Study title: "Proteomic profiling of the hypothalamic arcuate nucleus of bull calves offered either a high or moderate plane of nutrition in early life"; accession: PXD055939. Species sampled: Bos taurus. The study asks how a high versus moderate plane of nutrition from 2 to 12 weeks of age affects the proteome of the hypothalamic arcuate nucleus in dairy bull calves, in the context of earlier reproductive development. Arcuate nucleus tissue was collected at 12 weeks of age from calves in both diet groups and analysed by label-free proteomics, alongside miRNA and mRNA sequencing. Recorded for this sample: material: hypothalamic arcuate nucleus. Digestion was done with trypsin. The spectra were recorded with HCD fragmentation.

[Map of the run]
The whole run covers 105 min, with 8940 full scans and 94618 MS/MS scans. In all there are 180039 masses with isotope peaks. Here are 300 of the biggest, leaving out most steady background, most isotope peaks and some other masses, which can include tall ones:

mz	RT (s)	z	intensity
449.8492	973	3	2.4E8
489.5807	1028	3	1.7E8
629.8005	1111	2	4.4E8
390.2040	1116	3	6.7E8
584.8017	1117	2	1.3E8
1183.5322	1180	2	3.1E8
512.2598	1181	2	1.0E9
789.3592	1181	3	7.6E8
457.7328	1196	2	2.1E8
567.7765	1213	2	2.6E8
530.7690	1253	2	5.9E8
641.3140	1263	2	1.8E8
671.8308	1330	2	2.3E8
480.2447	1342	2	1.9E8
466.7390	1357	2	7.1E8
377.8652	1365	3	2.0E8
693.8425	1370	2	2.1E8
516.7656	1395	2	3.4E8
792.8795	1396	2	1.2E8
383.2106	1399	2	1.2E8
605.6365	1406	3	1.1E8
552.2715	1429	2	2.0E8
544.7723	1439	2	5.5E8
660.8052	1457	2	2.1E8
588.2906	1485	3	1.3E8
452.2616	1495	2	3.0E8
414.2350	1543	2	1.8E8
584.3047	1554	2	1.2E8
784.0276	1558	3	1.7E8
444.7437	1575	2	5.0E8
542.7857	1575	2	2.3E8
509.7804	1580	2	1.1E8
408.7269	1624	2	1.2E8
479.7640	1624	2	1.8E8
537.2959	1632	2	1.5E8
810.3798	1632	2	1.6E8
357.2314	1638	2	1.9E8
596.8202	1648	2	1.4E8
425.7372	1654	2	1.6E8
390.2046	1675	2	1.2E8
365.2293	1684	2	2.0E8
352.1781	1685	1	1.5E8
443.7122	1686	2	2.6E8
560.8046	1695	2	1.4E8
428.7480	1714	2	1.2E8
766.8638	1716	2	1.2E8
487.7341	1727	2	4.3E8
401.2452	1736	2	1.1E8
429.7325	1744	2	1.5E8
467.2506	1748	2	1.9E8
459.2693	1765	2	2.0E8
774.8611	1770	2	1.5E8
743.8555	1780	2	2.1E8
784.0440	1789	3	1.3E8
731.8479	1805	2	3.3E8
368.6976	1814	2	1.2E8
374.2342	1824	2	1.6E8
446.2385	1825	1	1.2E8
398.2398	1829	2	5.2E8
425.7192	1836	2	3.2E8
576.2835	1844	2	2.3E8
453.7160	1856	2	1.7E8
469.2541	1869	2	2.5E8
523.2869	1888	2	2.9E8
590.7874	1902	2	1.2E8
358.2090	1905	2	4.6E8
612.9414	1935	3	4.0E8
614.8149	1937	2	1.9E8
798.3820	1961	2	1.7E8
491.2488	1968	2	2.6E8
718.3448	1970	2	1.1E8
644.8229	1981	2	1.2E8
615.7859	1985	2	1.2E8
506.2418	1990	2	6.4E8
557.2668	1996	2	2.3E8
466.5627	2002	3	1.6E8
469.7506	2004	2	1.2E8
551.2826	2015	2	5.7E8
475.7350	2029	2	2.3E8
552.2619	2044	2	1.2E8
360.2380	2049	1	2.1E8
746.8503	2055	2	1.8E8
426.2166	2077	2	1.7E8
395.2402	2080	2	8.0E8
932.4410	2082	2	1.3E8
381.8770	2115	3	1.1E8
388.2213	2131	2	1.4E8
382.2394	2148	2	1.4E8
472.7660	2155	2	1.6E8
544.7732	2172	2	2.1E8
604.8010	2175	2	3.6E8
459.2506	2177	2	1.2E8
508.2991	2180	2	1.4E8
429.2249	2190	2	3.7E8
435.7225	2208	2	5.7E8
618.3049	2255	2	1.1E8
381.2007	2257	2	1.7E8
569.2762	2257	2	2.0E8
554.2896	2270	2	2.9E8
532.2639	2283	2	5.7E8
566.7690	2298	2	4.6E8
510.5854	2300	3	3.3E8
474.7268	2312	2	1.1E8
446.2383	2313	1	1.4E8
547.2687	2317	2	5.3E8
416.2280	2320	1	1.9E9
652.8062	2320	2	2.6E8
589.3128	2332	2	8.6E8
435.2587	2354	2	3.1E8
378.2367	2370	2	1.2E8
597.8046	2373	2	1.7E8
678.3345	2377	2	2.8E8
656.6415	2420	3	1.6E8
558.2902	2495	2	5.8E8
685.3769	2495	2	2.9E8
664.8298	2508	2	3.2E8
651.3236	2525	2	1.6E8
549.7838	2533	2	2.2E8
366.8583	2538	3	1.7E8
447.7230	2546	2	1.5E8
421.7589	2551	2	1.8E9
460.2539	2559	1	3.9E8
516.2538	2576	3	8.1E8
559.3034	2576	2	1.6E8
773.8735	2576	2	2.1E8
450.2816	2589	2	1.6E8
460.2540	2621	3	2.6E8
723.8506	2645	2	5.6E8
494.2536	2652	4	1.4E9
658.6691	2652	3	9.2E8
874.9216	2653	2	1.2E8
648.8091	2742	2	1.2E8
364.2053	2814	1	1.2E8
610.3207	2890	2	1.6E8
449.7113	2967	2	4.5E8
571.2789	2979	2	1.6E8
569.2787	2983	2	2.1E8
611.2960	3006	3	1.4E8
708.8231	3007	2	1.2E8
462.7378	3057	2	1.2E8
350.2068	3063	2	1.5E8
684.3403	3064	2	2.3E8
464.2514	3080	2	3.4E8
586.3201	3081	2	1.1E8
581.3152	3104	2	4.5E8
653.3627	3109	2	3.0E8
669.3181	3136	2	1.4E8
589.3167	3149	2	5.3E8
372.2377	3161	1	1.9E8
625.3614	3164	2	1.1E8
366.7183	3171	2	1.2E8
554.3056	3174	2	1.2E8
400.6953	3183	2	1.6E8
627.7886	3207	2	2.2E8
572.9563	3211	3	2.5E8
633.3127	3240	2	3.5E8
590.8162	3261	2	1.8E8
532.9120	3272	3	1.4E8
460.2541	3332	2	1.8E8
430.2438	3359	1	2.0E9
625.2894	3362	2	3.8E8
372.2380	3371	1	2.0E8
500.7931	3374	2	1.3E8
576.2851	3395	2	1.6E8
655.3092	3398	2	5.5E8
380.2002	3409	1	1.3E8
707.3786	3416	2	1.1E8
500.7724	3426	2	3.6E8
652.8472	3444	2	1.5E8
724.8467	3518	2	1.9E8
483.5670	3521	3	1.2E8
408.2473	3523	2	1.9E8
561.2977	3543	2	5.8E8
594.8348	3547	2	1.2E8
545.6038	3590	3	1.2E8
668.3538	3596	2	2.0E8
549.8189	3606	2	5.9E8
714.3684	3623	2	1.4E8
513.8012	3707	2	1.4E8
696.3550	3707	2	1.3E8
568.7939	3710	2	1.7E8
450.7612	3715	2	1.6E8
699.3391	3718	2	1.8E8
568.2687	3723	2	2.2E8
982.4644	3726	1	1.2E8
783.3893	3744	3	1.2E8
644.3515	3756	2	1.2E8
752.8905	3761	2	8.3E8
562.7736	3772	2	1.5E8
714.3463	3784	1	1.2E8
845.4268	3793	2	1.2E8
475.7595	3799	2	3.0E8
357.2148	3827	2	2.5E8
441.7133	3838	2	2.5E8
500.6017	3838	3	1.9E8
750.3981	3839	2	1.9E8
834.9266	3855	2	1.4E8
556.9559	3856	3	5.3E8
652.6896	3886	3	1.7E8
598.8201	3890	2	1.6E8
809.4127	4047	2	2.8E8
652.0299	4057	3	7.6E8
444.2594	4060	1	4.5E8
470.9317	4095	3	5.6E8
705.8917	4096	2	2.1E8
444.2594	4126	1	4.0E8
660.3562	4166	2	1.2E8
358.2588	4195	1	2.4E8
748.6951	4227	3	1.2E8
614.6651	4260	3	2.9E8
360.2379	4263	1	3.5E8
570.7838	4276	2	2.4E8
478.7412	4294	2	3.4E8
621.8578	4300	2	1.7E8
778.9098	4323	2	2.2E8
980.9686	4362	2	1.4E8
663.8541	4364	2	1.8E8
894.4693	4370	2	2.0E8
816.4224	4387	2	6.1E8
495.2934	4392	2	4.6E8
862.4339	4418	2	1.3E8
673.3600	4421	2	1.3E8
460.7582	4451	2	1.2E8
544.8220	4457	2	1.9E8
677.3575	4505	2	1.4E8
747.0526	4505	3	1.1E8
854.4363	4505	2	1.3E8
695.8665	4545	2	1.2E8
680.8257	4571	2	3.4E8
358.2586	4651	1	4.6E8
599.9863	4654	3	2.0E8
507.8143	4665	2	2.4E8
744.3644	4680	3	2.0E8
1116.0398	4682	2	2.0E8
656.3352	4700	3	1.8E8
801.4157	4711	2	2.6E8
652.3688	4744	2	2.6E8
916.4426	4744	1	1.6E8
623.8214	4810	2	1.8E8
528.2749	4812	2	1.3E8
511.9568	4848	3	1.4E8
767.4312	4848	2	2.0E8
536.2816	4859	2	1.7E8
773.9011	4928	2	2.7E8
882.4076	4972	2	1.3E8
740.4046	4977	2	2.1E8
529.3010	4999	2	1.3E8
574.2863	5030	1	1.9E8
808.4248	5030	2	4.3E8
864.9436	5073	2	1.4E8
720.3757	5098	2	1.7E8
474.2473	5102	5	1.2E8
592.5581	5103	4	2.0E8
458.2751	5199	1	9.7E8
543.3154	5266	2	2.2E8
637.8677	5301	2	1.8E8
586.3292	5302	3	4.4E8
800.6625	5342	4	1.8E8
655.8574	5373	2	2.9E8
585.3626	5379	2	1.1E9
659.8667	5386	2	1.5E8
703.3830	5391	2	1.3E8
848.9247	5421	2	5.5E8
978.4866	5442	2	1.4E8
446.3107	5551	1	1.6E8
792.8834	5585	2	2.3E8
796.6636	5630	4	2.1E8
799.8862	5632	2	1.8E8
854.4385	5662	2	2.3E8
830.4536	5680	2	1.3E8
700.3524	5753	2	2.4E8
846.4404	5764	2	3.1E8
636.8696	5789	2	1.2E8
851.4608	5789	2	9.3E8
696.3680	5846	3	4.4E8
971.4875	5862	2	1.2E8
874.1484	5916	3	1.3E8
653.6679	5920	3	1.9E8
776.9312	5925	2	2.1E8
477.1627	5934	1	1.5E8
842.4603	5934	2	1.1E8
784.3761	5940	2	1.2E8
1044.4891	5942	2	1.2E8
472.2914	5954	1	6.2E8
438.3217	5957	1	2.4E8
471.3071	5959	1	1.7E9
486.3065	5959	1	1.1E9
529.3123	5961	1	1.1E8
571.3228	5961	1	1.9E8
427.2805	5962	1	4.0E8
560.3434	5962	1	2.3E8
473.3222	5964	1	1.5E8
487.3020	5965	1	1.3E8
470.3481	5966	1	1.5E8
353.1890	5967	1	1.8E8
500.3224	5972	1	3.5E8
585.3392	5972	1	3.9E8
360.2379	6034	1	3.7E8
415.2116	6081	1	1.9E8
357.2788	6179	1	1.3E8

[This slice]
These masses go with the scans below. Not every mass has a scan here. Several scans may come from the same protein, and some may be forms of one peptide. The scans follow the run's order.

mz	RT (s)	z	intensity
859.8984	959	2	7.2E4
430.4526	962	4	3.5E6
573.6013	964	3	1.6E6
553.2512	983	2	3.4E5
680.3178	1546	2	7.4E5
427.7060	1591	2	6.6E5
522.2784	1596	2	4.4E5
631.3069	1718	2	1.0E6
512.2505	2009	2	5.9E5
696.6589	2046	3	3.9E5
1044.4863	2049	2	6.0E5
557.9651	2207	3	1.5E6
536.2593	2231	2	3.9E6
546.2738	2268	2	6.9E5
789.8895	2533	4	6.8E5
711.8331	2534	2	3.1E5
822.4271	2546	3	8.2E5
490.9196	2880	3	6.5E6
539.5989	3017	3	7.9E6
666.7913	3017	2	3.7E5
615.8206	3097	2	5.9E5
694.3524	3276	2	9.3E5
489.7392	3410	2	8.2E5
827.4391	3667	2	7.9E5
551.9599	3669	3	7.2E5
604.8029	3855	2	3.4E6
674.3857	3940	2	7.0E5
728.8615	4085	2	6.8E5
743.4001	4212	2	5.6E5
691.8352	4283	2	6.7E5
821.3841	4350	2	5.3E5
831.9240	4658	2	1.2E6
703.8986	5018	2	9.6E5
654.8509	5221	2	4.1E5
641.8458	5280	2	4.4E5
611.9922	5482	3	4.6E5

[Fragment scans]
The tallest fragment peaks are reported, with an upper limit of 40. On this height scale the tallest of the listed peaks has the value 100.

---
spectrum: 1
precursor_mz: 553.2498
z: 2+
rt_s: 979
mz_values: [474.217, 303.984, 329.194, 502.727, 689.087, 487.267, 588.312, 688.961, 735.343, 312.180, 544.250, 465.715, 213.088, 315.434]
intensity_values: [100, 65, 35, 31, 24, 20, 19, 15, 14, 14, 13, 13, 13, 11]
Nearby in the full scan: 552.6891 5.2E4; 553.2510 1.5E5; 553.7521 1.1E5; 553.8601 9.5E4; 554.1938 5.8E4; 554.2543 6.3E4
Best hit: TGPDM[+15.9949]TSAPGR
Posterior probability: 0.99
Lower-ranked matches: none in contention
From: Rabphilin-3A (RPH3A, Q06846)
Labelled peaks:
329.194 y3
487.267 y5
588.312 y6
735.343 y7
474.217 y9^2
502.727 y10^2
544.250 precursor-18^2
213.088 int PD

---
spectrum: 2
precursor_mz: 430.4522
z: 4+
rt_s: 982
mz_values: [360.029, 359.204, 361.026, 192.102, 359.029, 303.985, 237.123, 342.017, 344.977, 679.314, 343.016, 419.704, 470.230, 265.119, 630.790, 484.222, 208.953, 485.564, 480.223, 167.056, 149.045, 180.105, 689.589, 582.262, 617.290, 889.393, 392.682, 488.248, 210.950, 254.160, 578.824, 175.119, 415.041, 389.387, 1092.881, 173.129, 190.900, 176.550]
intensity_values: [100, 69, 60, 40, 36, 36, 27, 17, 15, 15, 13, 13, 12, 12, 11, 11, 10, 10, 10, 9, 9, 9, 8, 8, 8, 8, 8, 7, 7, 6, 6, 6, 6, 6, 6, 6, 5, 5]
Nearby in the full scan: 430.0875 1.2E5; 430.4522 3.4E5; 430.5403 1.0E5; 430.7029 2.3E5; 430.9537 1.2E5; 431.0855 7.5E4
Best hit: YTPPPHHSGQEEPRS
Posterior probability: 0.99
Lower-ranked matches: none in contention
From: NADH dehydrogenase [ubiquinone] iron-sulfur protein 5 (NDUFS5, Q02379)
Labelled peaks:
359.204 y3
180.105 y3^2
488.248 y4
617.290 y5
889.393 y8
582.262 y10^2
630.790 y11^2
679.314 y12^2
485.564 y13^3
265.119 b2
470.230 y4-18
392.682 y7-18^2
237.123 a2

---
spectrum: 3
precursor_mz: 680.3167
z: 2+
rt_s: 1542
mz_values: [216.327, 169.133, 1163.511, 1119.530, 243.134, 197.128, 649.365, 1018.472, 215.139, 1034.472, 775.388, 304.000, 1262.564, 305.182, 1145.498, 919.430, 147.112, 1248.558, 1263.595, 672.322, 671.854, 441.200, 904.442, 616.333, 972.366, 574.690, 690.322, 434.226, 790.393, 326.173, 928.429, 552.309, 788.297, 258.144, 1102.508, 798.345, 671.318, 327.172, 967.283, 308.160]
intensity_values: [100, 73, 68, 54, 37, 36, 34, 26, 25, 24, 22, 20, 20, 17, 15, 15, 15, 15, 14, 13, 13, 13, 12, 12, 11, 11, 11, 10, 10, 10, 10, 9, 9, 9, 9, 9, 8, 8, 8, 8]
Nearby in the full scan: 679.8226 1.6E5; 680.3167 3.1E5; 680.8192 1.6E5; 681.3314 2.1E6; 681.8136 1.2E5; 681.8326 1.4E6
Best hit: PVEDEDETGLQK
Posterior probability: 0.99
Lower-ranked matches: none in contention
From: Protocadherin 1 (PCDH1, A0AAA9SN71)
Labelled peaks:
147.112 y1
790.393 y7
919.430 y8
1034.472 y9
1163.511 y10
1262.564 y11
197.128 b2
326.173 b3
441.200 b4
972.366 b9
258.144 y2-17
1145.498 y10-18
308.160 b3-18
169.133 a2
671.318 precursor-18^2

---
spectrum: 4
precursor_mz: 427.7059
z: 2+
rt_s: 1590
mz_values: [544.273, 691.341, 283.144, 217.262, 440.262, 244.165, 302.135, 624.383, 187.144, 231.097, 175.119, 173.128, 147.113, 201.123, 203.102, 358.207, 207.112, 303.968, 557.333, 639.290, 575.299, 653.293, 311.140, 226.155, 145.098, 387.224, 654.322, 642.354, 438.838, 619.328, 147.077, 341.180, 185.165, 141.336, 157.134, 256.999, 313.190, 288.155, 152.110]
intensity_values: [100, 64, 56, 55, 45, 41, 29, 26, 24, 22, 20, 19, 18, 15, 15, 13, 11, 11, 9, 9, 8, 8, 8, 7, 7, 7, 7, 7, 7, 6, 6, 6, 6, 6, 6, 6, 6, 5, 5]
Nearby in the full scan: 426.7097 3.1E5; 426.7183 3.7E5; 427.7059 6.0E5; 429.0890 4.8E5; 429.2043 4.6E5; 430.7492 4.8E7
Best hit: YFGENPK
Posterior probability: 0.99
Lower-ranked matches: none in contention
From: Formin-like protein 2 (FMNL2, A0A3Q1LSX9)
Labelled peaks:
147.113 y1
244.165 y2
358.207 y3
544.273 y5
691.341 y6
311.140 b2
226.155 y2-18
341.180 y3-17
283.144 a2

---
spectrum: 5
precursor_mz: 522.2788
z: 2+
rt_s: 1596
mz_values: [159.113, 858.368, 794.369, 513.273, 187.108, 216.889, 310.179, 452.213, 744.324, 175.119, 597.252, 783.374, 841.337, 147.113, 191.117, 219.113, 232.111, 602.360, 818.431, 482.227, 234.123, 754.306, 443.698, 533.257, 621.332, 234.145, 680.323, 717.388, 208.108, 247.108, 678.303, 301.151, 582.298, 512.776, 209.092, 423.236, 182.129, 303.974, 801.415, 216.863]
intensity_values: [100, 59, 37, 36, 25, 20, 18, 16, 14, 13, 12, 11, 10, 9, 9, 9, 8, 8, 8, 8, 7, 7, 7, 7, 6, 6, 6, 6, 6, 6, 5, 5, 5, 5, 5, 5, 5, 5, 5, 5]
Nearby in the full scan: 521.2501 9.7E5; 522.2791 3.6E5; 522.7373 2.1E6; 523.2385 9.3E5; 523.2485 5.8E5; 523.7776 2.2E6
Best hit: QPTDTNVIR
Posterior probability: 0.99
Lower-ranked matches: none in contention
From: Tetratricopeptide repeat protein 9A (TTC9, G3MZ59)
Labelled peaks:
175.119 y1
602.360 y5
717.388 y6
818.431 y7
801.415 y7-17
208.108 b2-18
209.092 b2-17
513.273 precursor-18^2

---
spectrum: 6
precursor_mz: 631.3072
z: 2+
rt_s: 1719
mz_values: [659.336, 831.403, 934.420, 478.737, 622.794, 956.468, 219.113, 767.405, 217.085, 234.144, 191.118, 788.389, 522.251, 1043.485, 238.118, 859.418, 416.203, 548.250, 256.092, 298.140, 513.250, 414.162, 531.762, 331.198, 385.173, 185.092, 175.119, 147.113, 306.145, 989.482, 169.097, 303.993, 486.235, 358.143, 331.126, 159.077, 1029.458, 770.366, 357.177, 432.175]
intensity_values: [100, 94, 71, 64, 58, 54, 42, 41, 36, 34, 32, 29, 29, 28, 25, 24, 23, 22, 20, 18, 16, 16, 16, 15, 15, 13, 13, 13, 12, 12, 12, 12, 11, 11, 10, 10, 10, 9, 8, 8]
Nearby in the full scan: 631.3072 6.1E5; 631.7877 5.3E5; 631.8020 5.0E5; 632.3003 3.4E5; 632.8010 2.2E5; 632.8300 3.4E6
Best hit: FASPAEPSGSPSK
Posterior probability: 0.99
Lower-ranked matches: none in contention
From: Ras association (RalGDS/AF-6) and pleckstrin homology domains 1 (RAPH1, A0A3Q1M2Z8)
Labelled peaks:
147.113 y1
234.144 y2
331.198 y3
659.336 y7
859.418 y9
956.468 y10
478.737 y10^2
522.251 y11^2
219.113 b2
306.145 b3
770.366 y8-18
513.250 y11-18^2
191.118 a2
622.794 precursor-17^2
159.077 int AS
169.097 int PA
185.092 int SP
298.140 int PAE
385.173 int SPAE

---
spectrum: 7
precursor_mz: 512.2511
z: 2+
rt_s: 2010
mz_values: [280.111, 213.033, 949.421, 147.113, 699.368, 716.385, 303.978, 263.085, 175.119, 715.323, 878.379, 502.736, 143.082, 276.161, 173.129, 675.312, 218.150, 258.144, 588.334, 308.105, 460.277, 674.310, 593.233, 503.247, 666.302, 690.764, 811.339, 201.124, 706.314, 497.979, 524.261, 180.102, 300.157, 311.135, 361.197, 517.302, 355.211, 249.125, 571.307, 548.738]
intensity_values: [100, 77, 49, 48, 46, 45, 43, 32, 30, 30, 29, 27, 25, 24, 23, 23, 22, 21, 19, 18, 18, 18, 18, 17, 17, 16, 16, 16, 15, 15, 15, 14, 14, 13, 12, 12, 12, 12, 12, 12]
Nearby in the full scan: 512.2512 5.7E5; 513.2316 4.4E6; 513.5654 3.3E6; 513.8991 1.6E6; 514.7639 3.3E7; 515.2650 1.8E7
Best hit: C[+57.0215]FQQALEK
Posterior probability: 0.99
Lower-ranked matches: none in contention
From: Superkiller complex protein 3 (SKIC3, A0A3Q1M8Y4)
Labelled peaks:
147.113 y1
276.161 y2
460.277 y4
588.334 y5
716.385 y6
308.105 b2
258.144 y2-18
571.307 y5-17
699.368 y6-17
280.111 a2
503.247 precursor-18^2
Likely interfering peptide: AAADLM[+15.9949]AYC[+57.0215]EAHAK [z=3] - b2 143.082, y2 218.150, y3 355.211, y6 715.323, y7 878.379, y8 949.421

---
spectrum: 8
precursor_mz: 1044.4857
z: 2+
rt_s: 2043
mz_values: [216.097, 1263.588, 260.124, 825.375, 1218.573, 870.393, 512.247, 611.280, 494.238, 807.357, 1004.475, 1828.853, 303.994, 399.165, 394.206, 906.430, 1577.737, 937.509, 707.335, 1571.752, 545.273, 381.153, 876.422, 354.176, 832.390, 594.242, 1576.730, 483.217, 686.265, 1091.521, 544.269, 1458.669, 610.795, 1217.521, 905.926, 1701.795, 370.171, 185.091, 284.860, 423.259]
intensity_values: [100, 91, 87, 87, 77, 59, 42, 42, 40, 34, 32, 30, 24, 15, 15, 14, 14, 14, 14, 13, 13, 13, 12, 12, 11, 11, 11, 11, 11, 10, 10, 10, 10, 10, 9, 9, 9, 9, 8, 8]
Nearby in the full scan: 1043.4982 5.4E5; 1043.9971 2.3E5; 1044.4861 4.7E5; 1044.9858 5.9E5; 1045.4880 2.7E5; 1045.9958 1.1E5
Best hit: SSHSLPSEPPAQPQQEQPSG
Posterior probability: 0.90
Lower-ranked matches: none in contention
From: Synaptojanin-1 (SYNJ1, F1MC12)
Labelled peaks:
260.124 y3
870.393 y8
1263.588 y12
1576.730 y15
399.165 b4
512.247 b5
825.375 b8
1218.573 b12
1571.752 b15
1828.853 b17
370.171 y4-18
381.153 b4-18
494.238 b5-18
807.357 b8-18
905.926 b17-18^2
906.430 b17-17^2
185.091 int PS
354.176 int QPQ
394.206 int PPAQ
483.217 int PQQE
611.280 int PQQEQ
1577.737 y15 isotope

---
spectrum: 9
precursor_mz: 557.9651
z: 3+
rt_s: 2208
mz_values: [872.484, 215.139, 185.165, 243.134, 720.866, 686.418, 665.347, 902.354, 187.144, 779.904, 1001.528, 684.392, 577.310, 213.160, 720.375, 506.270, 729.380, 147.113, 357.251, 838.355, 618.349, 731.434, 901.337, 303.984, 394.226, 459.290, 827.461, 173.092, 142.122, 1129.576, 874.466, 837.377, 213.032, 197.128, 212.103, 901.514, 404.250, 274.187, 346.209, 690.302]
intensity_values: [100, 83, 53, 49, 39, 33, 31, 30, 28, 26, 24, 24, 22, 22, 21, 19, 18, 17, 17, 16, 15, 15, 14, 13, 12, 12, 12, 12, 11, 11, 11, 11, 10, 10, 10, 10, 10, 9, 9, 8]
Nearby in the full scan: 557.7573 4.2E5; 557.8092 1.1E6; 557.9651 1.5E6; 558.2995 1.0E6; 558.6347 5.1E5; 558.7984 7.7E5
Best hit: LTQSLDSDKPTEPIK
Posterior probability: 0.99
Lower-ranked matches: none in contention
From: Ras association (RalGDS/AF-6) and pleckstrin homology domains 1 (RAPH1, A0A3Q1M2Z8)
Labelled peaks:
147.113 y1
357.251 y3
684.392 y6
1129.576 y10
665.347 y12^2
729.380 y13^2
779.904 y14^2
215.139 b2
720.375 y13-18^2
720.866 y13-17^2
197.128 b2-18
187.144 a2
Likely interfering peptide: IEGEGAVLQAK [z=2] - b2 243.134, y3 346.209, y4 459.290, y7 686.418, y9 872.484, y10 1001.528

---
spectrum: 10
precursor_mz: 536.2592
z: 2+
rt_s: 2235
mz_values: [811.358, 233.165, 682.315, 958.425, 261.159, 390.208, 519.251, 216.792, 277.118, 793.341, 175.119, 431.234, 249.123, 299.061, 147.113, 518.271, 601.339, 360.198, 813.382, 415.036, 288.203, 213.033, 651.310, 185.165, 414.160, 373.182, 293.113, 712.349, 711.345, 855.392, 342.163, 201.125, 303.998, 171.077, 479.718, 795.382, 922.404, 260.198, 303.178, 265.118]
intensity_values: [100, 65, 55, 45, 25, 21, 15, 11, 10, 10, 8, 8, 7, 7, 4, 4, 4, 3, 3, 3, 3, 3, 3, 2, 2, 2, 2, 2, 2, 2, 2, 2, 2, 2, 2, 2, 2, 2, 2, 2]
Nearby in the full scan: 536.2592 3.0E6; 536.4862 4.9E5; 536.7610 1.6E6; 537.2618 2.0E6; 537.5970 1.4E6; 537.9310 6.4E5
Best hit: IFEYESQR
Posterior probability: 0.99
Lower-ranked matches: none in contention
From: EMD protein (EMD, Q3SX08)
Labelled peaks:
175.119 y1
303.178 y2
519.251 y4
811.358 y6
958.425 y7
479.718 y7^2
261.159 b2
682.315 b5
373.182 y3-17
793.341 y6-18
233.165 a2
249.123 int FE-28
265.118 int EY-28
277.118 int FE
293.113 int EY

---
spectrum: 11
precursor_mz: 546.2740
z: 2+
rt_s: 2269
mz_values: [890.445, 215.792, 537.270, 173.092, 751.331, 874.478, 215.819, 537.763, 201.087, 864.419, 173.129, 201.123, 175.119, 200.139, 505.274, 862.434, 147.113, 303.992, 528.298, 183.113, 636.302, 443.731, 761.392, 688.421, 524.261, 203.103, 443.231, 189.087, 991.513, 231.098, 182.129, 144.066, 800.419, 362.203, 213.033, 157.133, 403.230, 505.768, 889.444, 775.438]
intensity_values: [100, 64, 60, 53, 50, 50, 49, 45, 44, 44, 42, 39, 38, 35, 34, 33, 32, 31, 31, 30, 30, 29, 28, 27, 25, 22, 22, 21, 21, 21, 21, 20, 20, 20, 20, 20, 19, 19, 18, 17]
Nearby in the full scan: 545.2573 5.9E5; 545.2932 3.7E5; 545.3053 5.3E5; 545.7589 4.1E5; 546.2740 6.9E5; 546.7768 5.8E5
Best hit: QVLDNLM[+15.9949]DK
Posterior probability: 0.99
Lower-ranked matches: none in contention
From: Ras association (RalGDS/AF-6) and pleckstrin homology domains 1 (RAPH1, A0A3Q1M2Z8)
Labelled peaks:
147.113 y1
636.302 y5
751.331 y6
864.419 y7
800.419 y7-64
200.139 a2
537.270 precursor-18^2
537.763 precursor-17^2

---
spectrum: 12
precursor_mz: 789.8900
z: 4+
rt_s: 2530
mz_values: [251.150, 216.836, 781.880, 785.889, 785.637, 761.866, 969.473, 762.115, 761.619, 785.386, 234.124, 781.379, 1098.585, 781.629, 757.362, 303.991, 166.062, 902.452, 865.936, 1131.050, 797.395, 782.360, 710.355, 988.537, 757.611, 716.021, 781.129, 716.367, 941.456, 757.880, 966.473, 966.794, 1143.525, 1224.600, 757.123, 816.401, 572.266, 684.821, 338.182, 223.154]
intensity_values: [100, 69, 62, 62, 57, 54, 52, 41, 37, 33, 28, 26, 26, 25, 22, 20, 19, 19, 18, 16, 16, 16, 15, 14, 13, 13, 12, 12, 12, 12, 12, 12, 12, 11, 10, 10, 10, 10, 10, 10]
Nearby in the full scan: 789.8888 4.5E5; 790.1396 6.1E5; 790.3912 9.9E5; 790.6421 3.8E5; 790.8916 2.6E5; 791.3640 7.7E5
Best hit: LHSDSGISVDSQSLHDQQPHTQTAAGQALK
Posterior probability: 0.90
Lower-ranked matches: none in contention
From: Tumor necrosis factor receptor superfamily member 16 (NGFR, A0AAA9RXI7)
Labelled peaks:
988.537 y10
865.936 y16^2
716.021 y20^3
1131.050 y21^2
816.401 y23^3
969.473 y28^3
761.619 y29^4
251.150 b2
338.182 b3
710.355 b7
797.395 b8
782.360 b15^2
757.362 b21^3
223.154 a2
785.386 precursor-18^4
785.637 precursor-17^4
761.866 y29^4 isotope
762.115 y29^4 2nd isotope
785.889 precursor-17^4 isotope

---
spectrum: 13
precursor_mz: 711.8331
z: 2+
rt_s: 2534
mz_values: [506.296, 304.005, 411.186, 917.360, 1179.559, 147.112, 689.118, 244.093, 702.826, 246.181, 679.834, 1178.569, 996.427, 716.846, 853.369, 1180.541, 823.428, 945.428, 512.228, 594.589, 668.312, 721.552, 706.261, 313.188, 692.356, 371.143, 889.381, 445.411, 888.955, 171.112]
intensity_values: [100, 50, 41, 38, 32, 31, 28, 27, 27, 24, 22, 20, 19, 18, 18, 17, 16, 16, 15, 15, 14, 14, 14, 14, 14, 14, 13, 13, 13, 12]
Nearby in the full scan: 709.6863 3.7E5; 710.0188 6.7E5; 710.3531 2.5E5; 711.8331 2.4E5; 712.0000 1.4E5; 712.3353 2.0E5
Best hit: PM[+15.9949]DSNGLADPYVK
Posterior probability: 0.70
Lower-ranked matches: P[+15.9949]MDSNGLADPYVK (0.10)
The peaks do not settle the modification site.
From: Rabphilin-3A (RPH3A, Q06846)
Labelled peaks (first sequence):
147.112 y1
246.181 y2
506.296 y4
692.356 y6
1178.569 y11
917.360 b9
853.369 b9-64
679.834 precursor-64^2
702.826 precursor-18^2

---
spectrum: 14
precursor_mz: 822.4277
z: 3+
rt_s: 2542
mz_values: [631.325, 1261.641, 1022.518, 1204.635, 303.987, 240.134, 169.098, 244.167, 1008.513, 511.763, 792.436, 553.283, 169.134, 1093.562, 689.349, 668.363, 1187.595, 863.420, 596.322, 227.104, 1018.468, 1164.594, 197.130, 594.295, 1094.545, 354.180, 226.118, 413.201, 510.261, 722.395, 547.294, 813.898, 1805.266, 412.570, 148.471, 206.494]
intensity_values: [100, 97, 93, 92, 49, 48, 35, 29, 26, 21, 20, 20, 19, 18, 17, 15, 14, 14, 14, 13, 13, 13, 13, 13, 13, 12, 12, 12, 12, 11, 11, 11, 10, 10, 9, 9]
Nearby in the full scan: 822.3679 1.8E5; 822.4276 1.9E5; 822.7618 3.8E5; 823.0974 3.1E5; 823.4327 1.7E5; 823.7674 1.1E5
Best hit: NKPQQPVSEPVPAAPEQPTPEPK
Posterior probability: 0.90
Lower-ranked matches: none in contention
From: a variant or close relative of Rabphilin-3A (RPH3A, Q06846)
Labelled peaks:
244.167 y2
668.363 y6
1022.518 y9
511.763 y9^2
1093.562 y10
1164.594 y11
1261.641 y12
631.325 y12^2
596.322 b5
792.436 b7
1008.513 b9
553.283 b10^2
1204.635 b11
722.395 b14^2
226.118 b2-17
1187.595 b11-17
169.098 int PA
169.134 int PV-28
197.130 int PV
227.104 int EP
240.134 int PAA
354.180 int PQQ
413.201 int PVSE
510.261 int PVSEP

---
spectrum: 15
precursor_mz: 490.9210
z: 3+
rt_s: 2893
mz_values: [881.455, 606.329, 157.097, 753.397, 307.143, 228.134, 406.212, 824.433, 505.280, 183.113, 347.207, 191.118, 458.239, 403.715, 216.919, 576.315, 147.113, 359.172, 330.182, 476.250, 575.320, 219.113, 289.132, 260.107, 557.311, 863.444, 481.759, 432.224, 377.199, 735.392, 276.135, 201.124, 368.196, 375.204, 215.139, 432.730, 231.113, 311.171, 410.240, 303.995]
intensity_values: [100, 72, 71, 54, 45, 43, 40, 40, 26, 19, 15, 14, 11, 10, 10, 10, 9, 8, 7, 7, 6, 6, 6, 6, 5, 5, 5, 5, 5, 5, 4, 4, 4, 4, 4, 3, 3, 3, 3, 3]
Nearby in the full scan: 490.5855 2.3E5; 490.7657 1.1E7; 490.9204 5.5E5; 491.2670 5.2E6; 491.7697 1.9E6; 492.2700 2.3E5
Best hit: [+42.0106]-AGRSPPQEVGRM[+15.9949]K
Posterior probability: 0.90
Lower-ranked matches: none in contention
From: Peptidyl-prolyl cis-trans isomerase (PPIH, A0AAF6YMS9)
Labelled peaks:
147.113 y1
735.392 y6
368.196 y6^2
863.444 y7
432.224 y7^2
Likely interfering peptide: VGAFTVVC[+57.0215]K [z=2] - b2 157.097, b3 228.134, y2 307.143, b4 375.204, y3 406.212, b5 476.250, y4 505.280, b6 575.320, y5 606.329, y6 753.397, y7 824.433, y8 881.455

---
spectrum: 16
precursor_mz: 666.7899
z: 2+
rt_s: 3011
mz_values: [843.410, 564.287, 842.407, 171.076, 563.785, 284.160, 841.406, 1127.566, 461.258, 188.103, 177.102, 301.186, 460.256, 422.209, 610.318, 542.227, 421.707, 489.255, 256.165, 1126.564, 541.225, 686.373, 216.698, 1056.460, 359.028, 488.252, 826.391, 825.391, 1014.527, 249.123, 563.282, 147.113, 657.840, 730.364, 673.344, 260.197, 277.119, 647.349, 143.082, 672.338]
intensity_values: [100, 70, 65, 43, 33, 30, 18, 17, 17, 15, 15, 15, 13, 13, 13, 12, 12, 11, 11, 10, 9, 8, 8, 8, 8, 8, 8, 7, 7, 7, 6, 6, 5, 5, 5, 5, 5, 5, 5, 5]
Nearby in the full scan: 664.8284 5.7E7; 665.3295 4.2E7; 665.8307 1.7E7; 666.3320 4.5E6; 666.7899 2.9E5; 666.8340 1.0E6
Best hit: FEGTWETGYDK
Posterior probability: 0.60
Lower-ranked matches: none in contention
From: Adhesion G protein-coupled receptor L1 (ADGRL1, O97831), if the peptide is right
Labelled peaks:
147.113 y1
1056.460 y9
277.119 b2
249.123 a2

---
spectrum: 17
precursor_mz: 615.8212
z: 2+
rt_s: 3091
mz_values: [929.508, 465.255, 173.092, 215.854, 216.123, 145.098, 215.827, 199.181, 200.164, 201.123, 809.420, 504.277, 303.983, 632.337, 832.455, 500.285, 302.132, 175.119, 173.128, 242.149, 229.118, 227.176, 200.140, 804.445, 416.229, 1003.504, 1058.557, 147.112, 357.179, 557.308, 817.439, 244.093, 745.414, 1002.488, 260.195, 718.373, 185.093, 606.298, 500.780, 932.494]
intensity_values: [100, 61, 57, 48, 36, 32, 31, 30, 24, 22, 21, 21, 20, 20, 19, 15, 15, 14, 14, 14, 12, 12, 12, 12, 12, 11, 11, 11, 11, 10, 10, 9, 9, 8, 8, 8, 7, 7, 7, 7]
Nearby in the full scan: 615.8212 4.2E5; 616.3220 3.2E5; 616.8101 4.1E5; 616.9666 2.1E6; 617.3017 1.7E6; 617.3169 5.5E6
Best hit: TAEPSLQSLER
Posterior probability: 0.99
Lower-ranked matches: none in contention
From: Protein tweety homolog (TTYH3, A0A3Q1M2Y5)
Labelled peaks:
175.119 y1
504.277 y4
632.337 y5
745.414 y6
832.455 y7
929.508 y8
465.255 y8^2
1058.557 y9
173.092 b2
302.132 b3
145.098 a2
173.128 int SL-28
185.093 int PS
201.123 int SL
242.149 int LQ

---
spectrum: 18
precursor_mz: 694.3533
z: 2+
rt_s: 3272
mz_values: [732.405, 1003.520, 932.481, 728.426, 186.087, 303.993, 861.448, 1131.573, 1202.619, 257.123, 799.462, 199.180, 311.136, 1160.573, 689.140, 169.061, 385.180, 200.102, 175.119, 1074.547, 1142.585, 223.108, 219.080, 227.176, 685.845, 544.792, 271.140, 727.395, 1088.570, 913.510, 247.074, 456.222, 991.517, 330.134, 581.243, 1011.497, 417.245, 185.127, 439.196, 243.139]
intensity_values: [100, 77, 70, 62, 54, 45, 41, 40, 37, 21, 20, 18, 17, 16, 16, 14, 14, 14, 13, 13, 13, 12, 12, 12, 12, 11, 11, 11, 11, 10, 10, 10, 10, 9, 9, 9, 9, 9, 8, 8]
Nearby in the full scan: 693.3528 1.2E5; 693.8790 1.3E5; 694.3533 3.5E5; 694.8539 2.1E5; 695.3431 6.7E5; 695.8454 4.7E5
Best hit: GQAGAAAEPAEFIR
Posterior probability: 0.99
Lower-ranked matches: none in contention
From: Tetratricopeptide repeat protein 9A (TTC9, G3MZ59)
Labelled peaks:
175.119 y1
732.405 y6
861.448 y7
932.481 y8
1003.520 y9
1074.547 y10
1131.573 y11
1202.619 y12
186.087 b2
257.123 b3
385.180 b5
456.222 b6
169.061 b2-17
439.196 b6-17
685.845 precursor-17^2
200.102 int QA
271.140 int AGAA
Likely interfering peptide: DMNDNAPTIEIR [z=2] - b2 247.074, y3 417.245, y6 728.426, y7 799.462, y8 913.510, y10 1142.585

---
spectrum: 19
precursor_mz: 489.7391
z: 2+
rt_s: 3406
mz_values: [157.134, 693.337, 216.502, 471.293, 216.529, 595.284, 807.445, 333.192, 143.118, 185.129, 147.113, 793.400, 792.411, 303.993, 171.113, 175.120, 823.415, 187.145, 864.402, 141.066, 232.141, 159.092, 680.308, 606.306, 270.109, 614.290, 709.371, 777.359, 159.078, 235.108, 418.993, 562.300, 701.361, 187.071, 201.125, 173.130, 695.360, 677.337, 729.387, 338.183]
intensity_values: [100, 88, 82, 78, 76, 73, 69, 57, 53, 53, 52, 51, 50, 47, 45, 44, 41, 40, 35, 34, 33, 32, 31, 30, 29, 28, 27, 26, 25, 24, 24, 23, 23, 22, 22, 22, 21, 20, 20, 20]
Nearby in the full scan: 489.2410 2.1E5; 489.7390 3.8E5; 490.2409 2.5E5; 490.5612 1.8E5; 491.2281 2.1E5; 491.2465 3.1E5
Best hit: ADVSC[+57.0215]LWK
Posterior probability: 0.99
Lower-ranked matches: none in contention
From: Superkiller complex protein 3 (SKIC3, A0A3Q1M8Y4)
Labelled peaks:
147.113 y1
333.192 y2
606.306 y4
693.337 y5
792.411 y6
187.071 b2
159.078 a2
159.092 imm W

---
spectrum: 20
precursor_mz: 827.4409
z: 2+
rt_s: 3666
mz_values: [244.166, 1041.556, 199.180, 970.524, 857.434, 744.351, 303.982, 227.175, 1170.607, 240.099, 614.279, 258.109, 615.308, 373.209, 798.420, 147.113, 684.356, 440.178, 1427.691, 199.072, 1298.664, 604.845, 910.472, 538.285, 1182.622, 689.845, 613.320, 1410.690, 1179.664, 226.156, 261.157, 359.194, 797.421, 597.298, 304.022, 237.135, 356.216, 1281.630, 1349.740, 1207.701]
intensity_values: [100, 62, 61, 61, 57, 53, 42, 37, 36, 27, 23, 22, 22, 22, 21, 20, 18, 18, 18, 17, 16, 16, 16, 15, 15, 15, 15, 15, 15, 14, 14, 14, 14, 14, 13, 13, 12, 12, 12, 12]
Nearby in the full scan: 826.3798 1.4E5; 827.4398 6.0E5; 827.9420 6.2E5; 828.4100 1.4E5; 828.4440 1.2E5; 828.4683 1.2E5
Best hit: LLEQEALLEQQDPK
Posterior probability: 0.99
Lower-ranked matches: none in contention
From: Formin-like protein 2 (FMNL2, A0A3Q1LSX9)
Labelled peaks:
147.113 y1
244.166 y2
359.194 y3
615.308 y5
744.351 y6
857.434 y7
970.524 y8
1041.556 y9
1170.607 y10
1298.664 y11
1427.691 y12
227.175 b2
356.216 b3
613.320 b5
684.356 b6
1410.690 b12
226.156 y2-18
597.298 y5-18
1281.630 y11-17
199.180 a2
240.099 int EQ-18
258.109 int EQ

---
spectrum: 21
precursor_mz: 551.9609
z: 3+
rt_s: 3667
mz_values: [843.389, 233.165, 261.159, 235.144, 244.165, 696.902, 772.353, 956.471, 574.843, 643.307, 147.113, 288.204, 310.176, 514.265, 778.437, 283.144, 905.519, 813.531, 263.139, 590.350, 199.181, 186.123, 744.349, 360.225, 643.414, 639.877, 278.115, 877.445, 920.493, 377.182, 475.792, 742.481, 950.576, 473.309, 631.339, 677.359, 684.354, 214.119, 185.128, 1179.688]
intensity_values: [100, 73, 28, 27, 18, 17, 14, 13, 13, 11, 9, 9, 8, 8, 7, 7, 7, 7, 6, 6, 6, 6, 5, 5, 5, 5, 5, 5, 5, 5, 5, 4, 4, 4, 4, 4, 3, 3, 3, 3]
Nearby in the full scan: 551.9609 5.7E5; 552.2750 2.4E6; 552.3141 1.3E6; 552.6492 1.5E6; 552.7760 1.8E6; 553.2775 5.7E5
The same neutral mass as scan 20, in a different charge state and at about the same time. Shared peaks include that scan's b6, y1, y2 and y6.
Best hit: LLEQEALLEQQDPK
Posterior probability: 0.90
Lower-ranked matches: none in contention
From: Formin-like protein 2 (FMNL2, A0A3Q1LSX9)
Labelled peaks:
147.113 y1
244.165 y2
744.349 y6
514.265 y13^3
684.354 b6
199.181 a2

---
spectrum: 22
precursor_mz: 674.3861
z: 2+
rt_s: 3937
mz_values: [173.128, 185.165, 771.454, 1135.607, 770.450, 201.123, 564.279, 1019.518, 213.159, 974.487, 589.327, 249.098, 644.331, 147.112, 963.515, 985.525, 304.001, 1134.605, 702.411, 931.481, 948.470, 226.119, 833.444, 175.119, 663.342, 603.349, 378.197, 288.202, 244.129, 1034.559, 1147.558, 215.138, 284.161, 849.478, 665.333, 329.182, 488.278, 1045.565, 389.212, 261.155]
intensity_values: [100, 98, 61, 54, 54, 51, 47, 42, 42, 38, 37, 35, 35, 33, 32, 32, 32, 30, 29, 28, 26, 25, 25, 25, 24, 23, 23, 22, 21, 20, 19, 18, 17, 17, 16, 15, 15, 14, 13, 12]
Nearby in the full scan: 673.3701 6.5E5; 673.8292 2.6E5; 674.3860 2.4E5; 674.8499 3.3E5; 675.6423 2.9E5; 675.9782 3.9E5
Best hit: LVTANFITVQNK
Posterior probability: 0.99
Lower-ranked matches: none in contention
From: Arsenite methyltransferase (AS3MT, Q58DQ0)
Labelled peaks:
147.112 y1
261.155 y2
389.212 y3
488.278 y4
589.327 y5
702.411 y6
849.478 y7
963.515 y8
1034.559 y9
1135.607 y10
213.159 b2
244.129 y2-17
185.165 a2
Likely interfering peptide: SIQADGLVWGSSK [z=2] - b2 201.123, b3 329.182, y4 378.197, y5 564.279, y6 663.342, y8 833.444, y9 948.470, y10 1019.518

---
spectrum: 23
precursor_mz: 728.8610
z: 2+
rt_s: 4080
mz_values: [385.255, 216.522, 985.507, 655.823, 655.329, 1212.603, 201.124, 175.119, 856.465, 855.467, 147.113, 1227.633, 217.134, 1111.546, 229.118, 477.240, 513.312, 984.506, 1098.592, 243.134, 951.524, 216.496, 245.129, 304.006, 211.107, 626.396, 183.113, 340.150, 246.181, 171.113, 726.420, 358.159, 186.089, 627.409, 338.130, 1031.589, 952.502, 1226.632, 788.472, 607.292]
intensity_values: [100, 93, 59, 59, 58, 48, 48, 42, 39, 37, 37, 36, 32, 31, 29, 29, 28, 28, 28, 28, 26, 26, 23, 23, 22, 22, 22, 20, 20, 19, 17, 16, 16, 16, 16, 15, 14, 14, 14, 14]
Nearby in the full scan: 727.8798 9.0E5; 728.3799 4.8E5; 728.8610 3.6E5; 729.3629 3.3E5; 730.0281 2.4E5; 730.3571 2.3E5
Best hit: FPTC[+57.0215]GAYTALEVK
Posterior probability: 0.99
Lower-ranked matches: none in contention
From: Arsenite methyltransferase (AS3MT, Q58DQ0)
Labelled peaks:
147.113 y1
246.181 y2
951.524 y9
1111.546 y10
1212.603 y11
655.329 y12^2
245.129 b2
217.134 a2
Likely interfering peptide: EVELENDLQPLR [z=2] - y1 175.119, b2 229.118, b3 358.159, y3 385.255, y4 513.312, y5 626.396, y7 855.467, y8 984.506, y10 1226.632

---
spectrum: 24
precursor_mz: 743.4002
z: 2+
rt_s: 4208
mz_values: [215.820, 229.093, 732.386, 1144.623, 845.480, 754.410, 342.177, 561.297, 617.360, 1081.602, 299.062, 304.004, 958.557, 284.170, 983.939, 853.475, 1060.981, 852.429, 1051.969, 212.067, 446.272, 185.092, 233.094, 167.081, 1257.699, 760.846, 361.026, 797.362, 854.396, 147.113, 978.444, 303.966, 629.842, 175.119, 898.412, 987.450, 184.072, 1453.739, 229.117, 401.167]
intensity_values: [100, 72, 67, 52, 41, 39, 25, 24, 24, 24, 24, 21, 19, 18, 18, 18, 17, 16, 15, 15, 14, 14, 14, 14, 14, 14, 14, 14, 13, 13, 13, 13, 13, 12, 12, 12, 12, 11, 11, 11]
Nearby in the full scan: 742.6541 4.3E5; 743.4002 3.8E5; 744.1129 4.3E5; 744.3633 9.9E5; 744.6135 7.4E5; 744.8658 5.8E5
Best hit: none found

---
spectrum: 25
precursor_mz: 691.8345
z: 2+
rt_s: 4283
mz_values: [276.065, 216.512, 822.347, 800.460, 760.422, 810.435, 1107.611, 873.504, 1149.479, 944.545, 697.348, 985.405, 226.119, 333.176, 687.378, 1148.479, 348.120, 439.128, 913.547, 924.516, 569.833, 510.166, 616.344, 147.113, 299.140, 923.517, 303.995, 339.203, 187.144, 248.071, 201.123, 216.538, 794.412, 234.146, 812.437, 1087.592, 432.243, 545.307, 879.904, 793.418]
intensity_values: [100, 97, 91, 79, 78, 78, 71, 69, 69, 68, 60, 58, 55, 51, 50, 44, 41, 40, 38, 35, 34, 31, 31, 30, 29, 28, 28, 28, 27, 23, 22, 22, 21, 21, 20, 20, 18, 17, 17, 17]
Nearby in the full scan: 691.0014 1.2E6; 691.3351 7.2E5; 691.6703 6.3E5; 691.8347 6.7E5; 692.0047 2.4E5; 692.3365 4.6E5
Best hit: DC[+57.0215]YALSQLVGEK
Posterior probability: 0.99
Lower-ranked matches: none in contention
From: Arsenite methyltransferase (AS3MT, Q58DQ0)
Labelled peaks:
147.113 y1
333.176 y3
432.243 y4
760.422 y7
873.504 y8
944.545 y9
1107.611 y10
276.065 b2
439.128 b3
510.166 b4
545.307 y10-18^2
248.071 a2

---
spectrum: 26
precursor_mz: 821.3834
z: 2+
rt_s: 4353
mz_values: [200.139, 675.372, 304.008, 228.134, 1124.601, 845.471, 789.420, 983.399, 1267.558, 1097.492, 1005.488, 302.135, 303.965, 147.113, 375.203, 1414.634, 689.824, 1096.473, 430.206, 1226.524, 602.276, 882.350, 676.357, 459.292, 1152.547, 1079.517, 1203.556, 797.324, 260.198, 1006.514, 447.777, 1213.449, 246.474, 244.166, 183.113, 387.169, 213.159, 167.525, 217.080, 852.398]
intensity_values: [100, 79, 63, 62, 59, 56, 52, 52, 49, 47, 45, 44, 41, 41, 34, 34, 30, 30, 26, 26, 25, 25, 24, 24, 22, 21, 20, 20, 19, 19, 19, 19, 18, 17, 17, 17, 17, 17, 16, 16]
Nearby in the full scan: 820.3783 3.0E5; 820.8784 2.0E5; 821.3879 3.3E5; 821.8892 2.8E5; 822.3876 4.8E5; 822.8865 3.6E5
Best hit: NLFDM[+15.9949]C[+57.0215]GISEAQLK
Posterior probability: 0.99
Lower-ranked matches: none in contention
From: Actin nucleation-promoting factor WASL (WASL, Q95107)
Labelled peaks:
147.113 y1
260.198 y2
459.292 y4
675.372 y6
845.471 y8
1152.547 y10
1267.558 y11
1414.634 y12
228.134 b2
375.203 b3
200.139 a2
217.080 int SE

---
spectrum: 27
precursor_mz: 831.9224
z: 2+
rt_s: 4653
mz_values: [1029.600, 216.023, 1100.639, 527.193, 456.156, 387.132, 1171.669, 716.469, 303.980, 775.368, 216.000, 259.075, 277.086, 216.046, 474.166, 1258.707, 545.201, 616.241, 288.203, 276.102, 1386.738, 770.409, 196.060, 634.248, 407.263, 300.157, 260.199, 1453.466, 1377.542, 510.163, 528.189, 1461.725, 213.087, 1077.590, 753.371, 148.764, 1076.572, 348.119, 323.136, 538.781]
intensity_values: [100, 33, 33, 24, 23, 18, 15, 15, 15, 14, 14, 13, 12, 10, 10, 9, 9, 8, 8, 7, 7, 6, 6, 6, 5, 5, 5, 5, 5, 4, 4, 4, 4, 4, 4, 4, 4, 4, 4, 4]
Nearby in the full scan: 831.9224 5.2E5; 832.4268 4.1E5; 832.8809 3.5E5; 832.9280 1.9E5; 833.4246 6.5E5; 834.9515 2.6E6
Best hit: EM[+15.9949]QSAAPSEPVLFLK
Posterior probability: 0.99
Lower-ranked matches: none in contention
From: Oxaloacetate tautomerase FAHD1, mitochondrial (FAHD1, Q2HJ98)
Labelled peaks:
260.199 y2
407.263 y3
716.469 y6
1029.600 y9
1100.639 y10
1171.669 y11
1258.707 y12
277.086 b2
634.248 b6
213.087 b2-64
259.075 b2-18
387.132 b3-18
474.166 b4-18
545.201 b5-18
616.241 b6-18
276.102 int M[+15.9949]Q

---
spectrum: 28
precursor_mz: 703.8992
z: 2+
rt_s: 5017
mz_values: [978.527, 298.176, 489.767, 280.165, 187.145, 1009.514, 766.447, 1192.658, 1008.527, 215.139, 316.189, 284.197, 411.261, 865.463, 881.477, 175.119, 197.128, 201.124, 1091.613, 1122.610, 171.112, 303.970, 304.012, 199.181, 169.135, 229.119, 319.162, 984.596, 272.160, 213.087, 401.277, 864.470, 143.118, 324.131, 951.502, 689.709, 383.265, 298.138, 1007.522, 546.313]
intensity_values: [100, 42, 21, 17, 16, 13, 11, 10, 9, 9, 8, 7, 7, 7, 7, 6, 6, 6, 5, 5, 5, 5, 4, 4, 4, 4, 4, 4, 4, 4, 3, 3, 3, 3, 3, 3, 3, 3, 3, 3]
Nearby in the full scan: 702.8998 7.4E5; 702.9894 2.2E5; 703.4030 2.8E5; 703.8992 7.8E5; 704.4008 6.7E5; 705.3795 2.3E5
Best hit: LTTLPDYTLTLR
Posterior probability: 0.99
Lower-ranked matches: none in contention
From: Neuroligin 3 (NLGN3, G3MXP5)
Labelled peaks:
175.119 y1
766.447 y6
881.477 y7
978.527 y8
489.767 y8^2
1091.613 y9
546.313 y9^2
1192.658 y10
215.139 b2
316.189 b3
197.128 b2-18
298.176 b3-18
411.261 b4-18
187.145 a2
213.087 int PD

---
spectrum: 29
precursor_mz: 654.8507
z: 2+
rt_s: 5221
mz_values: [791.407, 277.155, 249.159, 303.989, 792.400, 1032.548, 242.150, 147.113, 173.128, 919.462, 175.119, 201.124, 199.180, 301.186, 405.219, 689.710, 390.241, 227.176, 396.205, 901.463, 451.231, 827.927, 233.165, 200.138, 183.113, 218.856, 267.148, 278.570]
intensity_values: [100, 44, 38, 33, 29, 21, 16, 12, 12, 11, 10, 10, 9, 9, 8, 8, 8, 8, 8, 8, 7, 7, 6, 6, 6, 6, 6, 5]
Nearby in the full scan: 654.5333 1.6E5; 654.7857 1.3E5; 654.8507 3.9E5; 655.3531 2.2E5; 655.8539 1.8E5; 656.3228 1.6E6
Best hit: none found

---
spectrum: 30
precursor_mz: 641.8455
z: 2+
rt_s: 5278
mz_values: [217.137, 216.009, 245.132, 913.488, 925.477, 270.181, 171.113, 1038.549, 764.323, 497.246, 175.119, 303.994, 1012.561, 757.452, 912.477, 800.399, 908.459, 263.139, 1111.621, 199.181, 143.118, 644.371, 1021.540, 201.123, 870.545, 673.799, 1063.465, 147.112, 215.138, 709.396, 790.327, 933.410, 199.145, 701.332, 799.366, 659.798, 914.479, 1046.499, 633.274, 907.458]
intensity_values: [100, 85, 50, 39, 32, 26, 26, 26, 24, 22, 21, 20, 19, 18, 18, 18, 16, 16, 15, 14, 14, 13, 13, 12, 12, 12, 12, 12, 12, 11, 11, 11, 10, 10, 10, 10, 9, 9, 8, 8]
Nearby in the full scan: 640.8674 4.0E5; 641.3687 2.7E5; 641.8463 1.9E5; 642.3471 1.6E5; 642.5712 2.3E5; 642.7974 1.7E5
Best hit: MIISELVHNNL
Posterior probability: 0.85
Lower-ranked matches: none in contention
From: Adhesion G protein-coupled receptor L1 (ADGRL1, O97831) (or a close relative)
Labelled peaks:
497.246 y4
709.396 y6
925.477 y8
1038.549 y9
245.132 b2
907.458 y8-18
908.459 y8-17
1021.540 y9-17
217.137 a2

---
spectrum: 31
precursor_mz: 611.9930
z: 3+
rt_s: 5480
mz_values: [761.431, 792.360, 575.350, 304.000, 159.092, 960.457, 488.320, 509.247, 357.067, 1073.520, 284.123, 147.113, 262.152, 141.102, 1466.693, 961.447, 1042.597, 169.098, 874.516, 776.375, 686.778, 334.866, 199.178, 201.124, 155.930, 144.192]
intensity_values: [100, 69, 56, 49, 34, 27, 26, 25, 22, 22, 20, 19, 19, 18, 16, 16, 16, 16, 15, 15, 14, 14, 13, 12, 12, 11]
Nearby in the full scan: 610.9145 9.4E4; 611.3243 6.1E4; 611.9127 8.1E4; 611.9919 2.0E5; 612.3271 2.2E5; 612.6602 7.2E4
Best hit: AVHSNPADPALWSLLSR
Posterior probability: 0.90
Lower-ranked matches: none in contention
From: Superkiller complex protein 3 (SKIC3, A0A3Q1M8Y4)
Labelled peaks:
262.152 y2
488.320 y4
575.350 y5
761.431 y6
874.516 y7
1042.597 y9
509.247 b5
792.360 b8
960.457 b10
141.102 int PA-28
169.098 int PA
201.124 int SL
284.123 int PAD
159.092 imm W

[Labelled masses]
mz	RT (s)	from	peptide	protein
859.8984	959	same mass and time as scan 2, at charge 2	YTPPPHHSGQEEPRS	NDUFS5
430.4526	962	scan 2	YTPPPHHSGQEEPRS	NDUFS5
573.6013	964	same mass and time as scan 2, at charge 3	YTPPPHHSGQEEPRS	NDUFS5
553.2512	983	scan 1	TGPDM[+15.9949]TSAPGR	RPH3A
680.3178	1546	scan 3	PVEDEDETGLQK	PCDH1
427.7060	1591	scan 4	YFGENPK	FMNL2
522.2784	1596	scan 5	QPTDTNVIR	TTC9
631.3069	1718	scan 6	FASPAEPSGSPSK	RAPH1
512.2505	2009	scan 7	C[+57.0215]FQQALEK	SKIC3
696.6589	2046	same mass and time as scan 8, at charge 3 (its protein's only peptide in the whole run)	SSHSLPSEPPAQPQQEQPSG	SYNJ1 (rests on one peptide)
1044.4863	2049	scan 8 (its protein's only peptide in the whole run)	SSHSLPSEPPAQPQQEQPSG	SYNJ1 (rests on one peptide)
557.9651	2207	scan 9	LTQSLDSDKPTEPIK	RAPH1
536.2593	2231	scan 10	IFEYESQR	EMD
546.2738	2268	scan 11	QVLDNLM[+15.9949]DK	RAPH1
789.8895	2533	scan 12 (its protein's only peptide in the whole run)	LHSDSGISVDSQSLHDQQPHTQTAAGQALK	NGFR (rests on one peptide)
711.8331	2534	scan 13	PM[+15.9949]DSNGLADPYVK (site uncertain)	RPH3A
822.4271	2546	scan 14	NKPQQPVSEPVPAAPEQPTPEPK	a variant or close relative of RPH3A
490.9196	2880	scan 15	[+42.0106]-AGRSPPQEVGRM[+15.9949]K	PPIH
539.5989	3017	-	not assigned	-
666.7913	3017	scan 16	FEGTWETGYDK (uncertain)	ADGRL1, if the peptide is right
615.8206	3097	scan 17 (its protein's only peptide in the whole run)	TAEPSLQSLER	TTYH3 (rests on one peptide)
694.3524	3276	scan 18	GQAGAAAEPAEFIR	TTC9
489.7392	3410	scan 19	ADVSC[+57.0215]LWK	SKIC3
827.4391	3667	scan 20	LLEQEALLEQQDPK	FMNL2
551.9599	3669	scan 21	LLEQEALLEQQDPK	FMNL2
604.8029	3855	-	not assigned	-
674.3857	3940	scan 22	LVTANFITVQNK	AS3MT
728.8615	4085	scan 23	FPTC[+57.0215]GAYTALEVK	AS3MT
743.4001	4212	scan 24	not assigned	-
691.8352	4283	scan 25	DC[+57.0215]YALSQLVGEK	AS3MT
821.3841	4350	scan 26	NLFDM[+15.9949]C[+57.0215]GISEAQLK	WASL
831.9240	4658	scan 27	EM[+15.9949]QSAAPSEPVLFLK	FAHD1
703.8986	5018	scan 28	LTTLPDYTLTLR	NLGN3
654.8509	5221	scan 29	not assigned	-
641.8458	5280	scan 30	MIISELVHNNL	ADGRL1 (or a close relative)
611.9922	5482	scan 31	AVHSNPADPALWSLLSR	SKIC3

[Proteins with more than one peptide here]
- Scans 1, 13 and 14: 3 peptides of Rabphilin-3A (RPH3A, Q06846) or of its close relatives.
- Scans 4, 20 and 21: 2 peptides of Formin-like protein 2 (FMNL2, A0A3Q1LSX9). These scans cover residues 958-964 and 1003-1016 of its 1095 residues.
- Scans 5 and 18: 2 peptides of Tetratricopeptide repeat protein 9A (TTC9, G3MZ59). These scans cover residues 50-63 and 202-210 of its 230 residues.
- Scans 6, 9 and 11: 3 peptides of Ras association (RalGDS/AF-6) and pleckstrin homology domains 1 (RAPH1, A0A3Q1M2Z8). These scans cover residues 38-52, 322-330 and 1041-1053 of its 1289 residues.
- Scans 7, 19 and 31: 3 peptides of Superkiller complex protein 3 (SKIC3, A0A3Q1M8Y4). These scans cover residues 651-658, 920-927 and 1393-1409 of its 1772 residues.
- Scans 22, 23 and 25: 3 peptides of Arsenite methyltransferase (AS3MT, Q58DQ0). These scans cover residues 84-95, 230-241 and 328-340 of its 374 residues.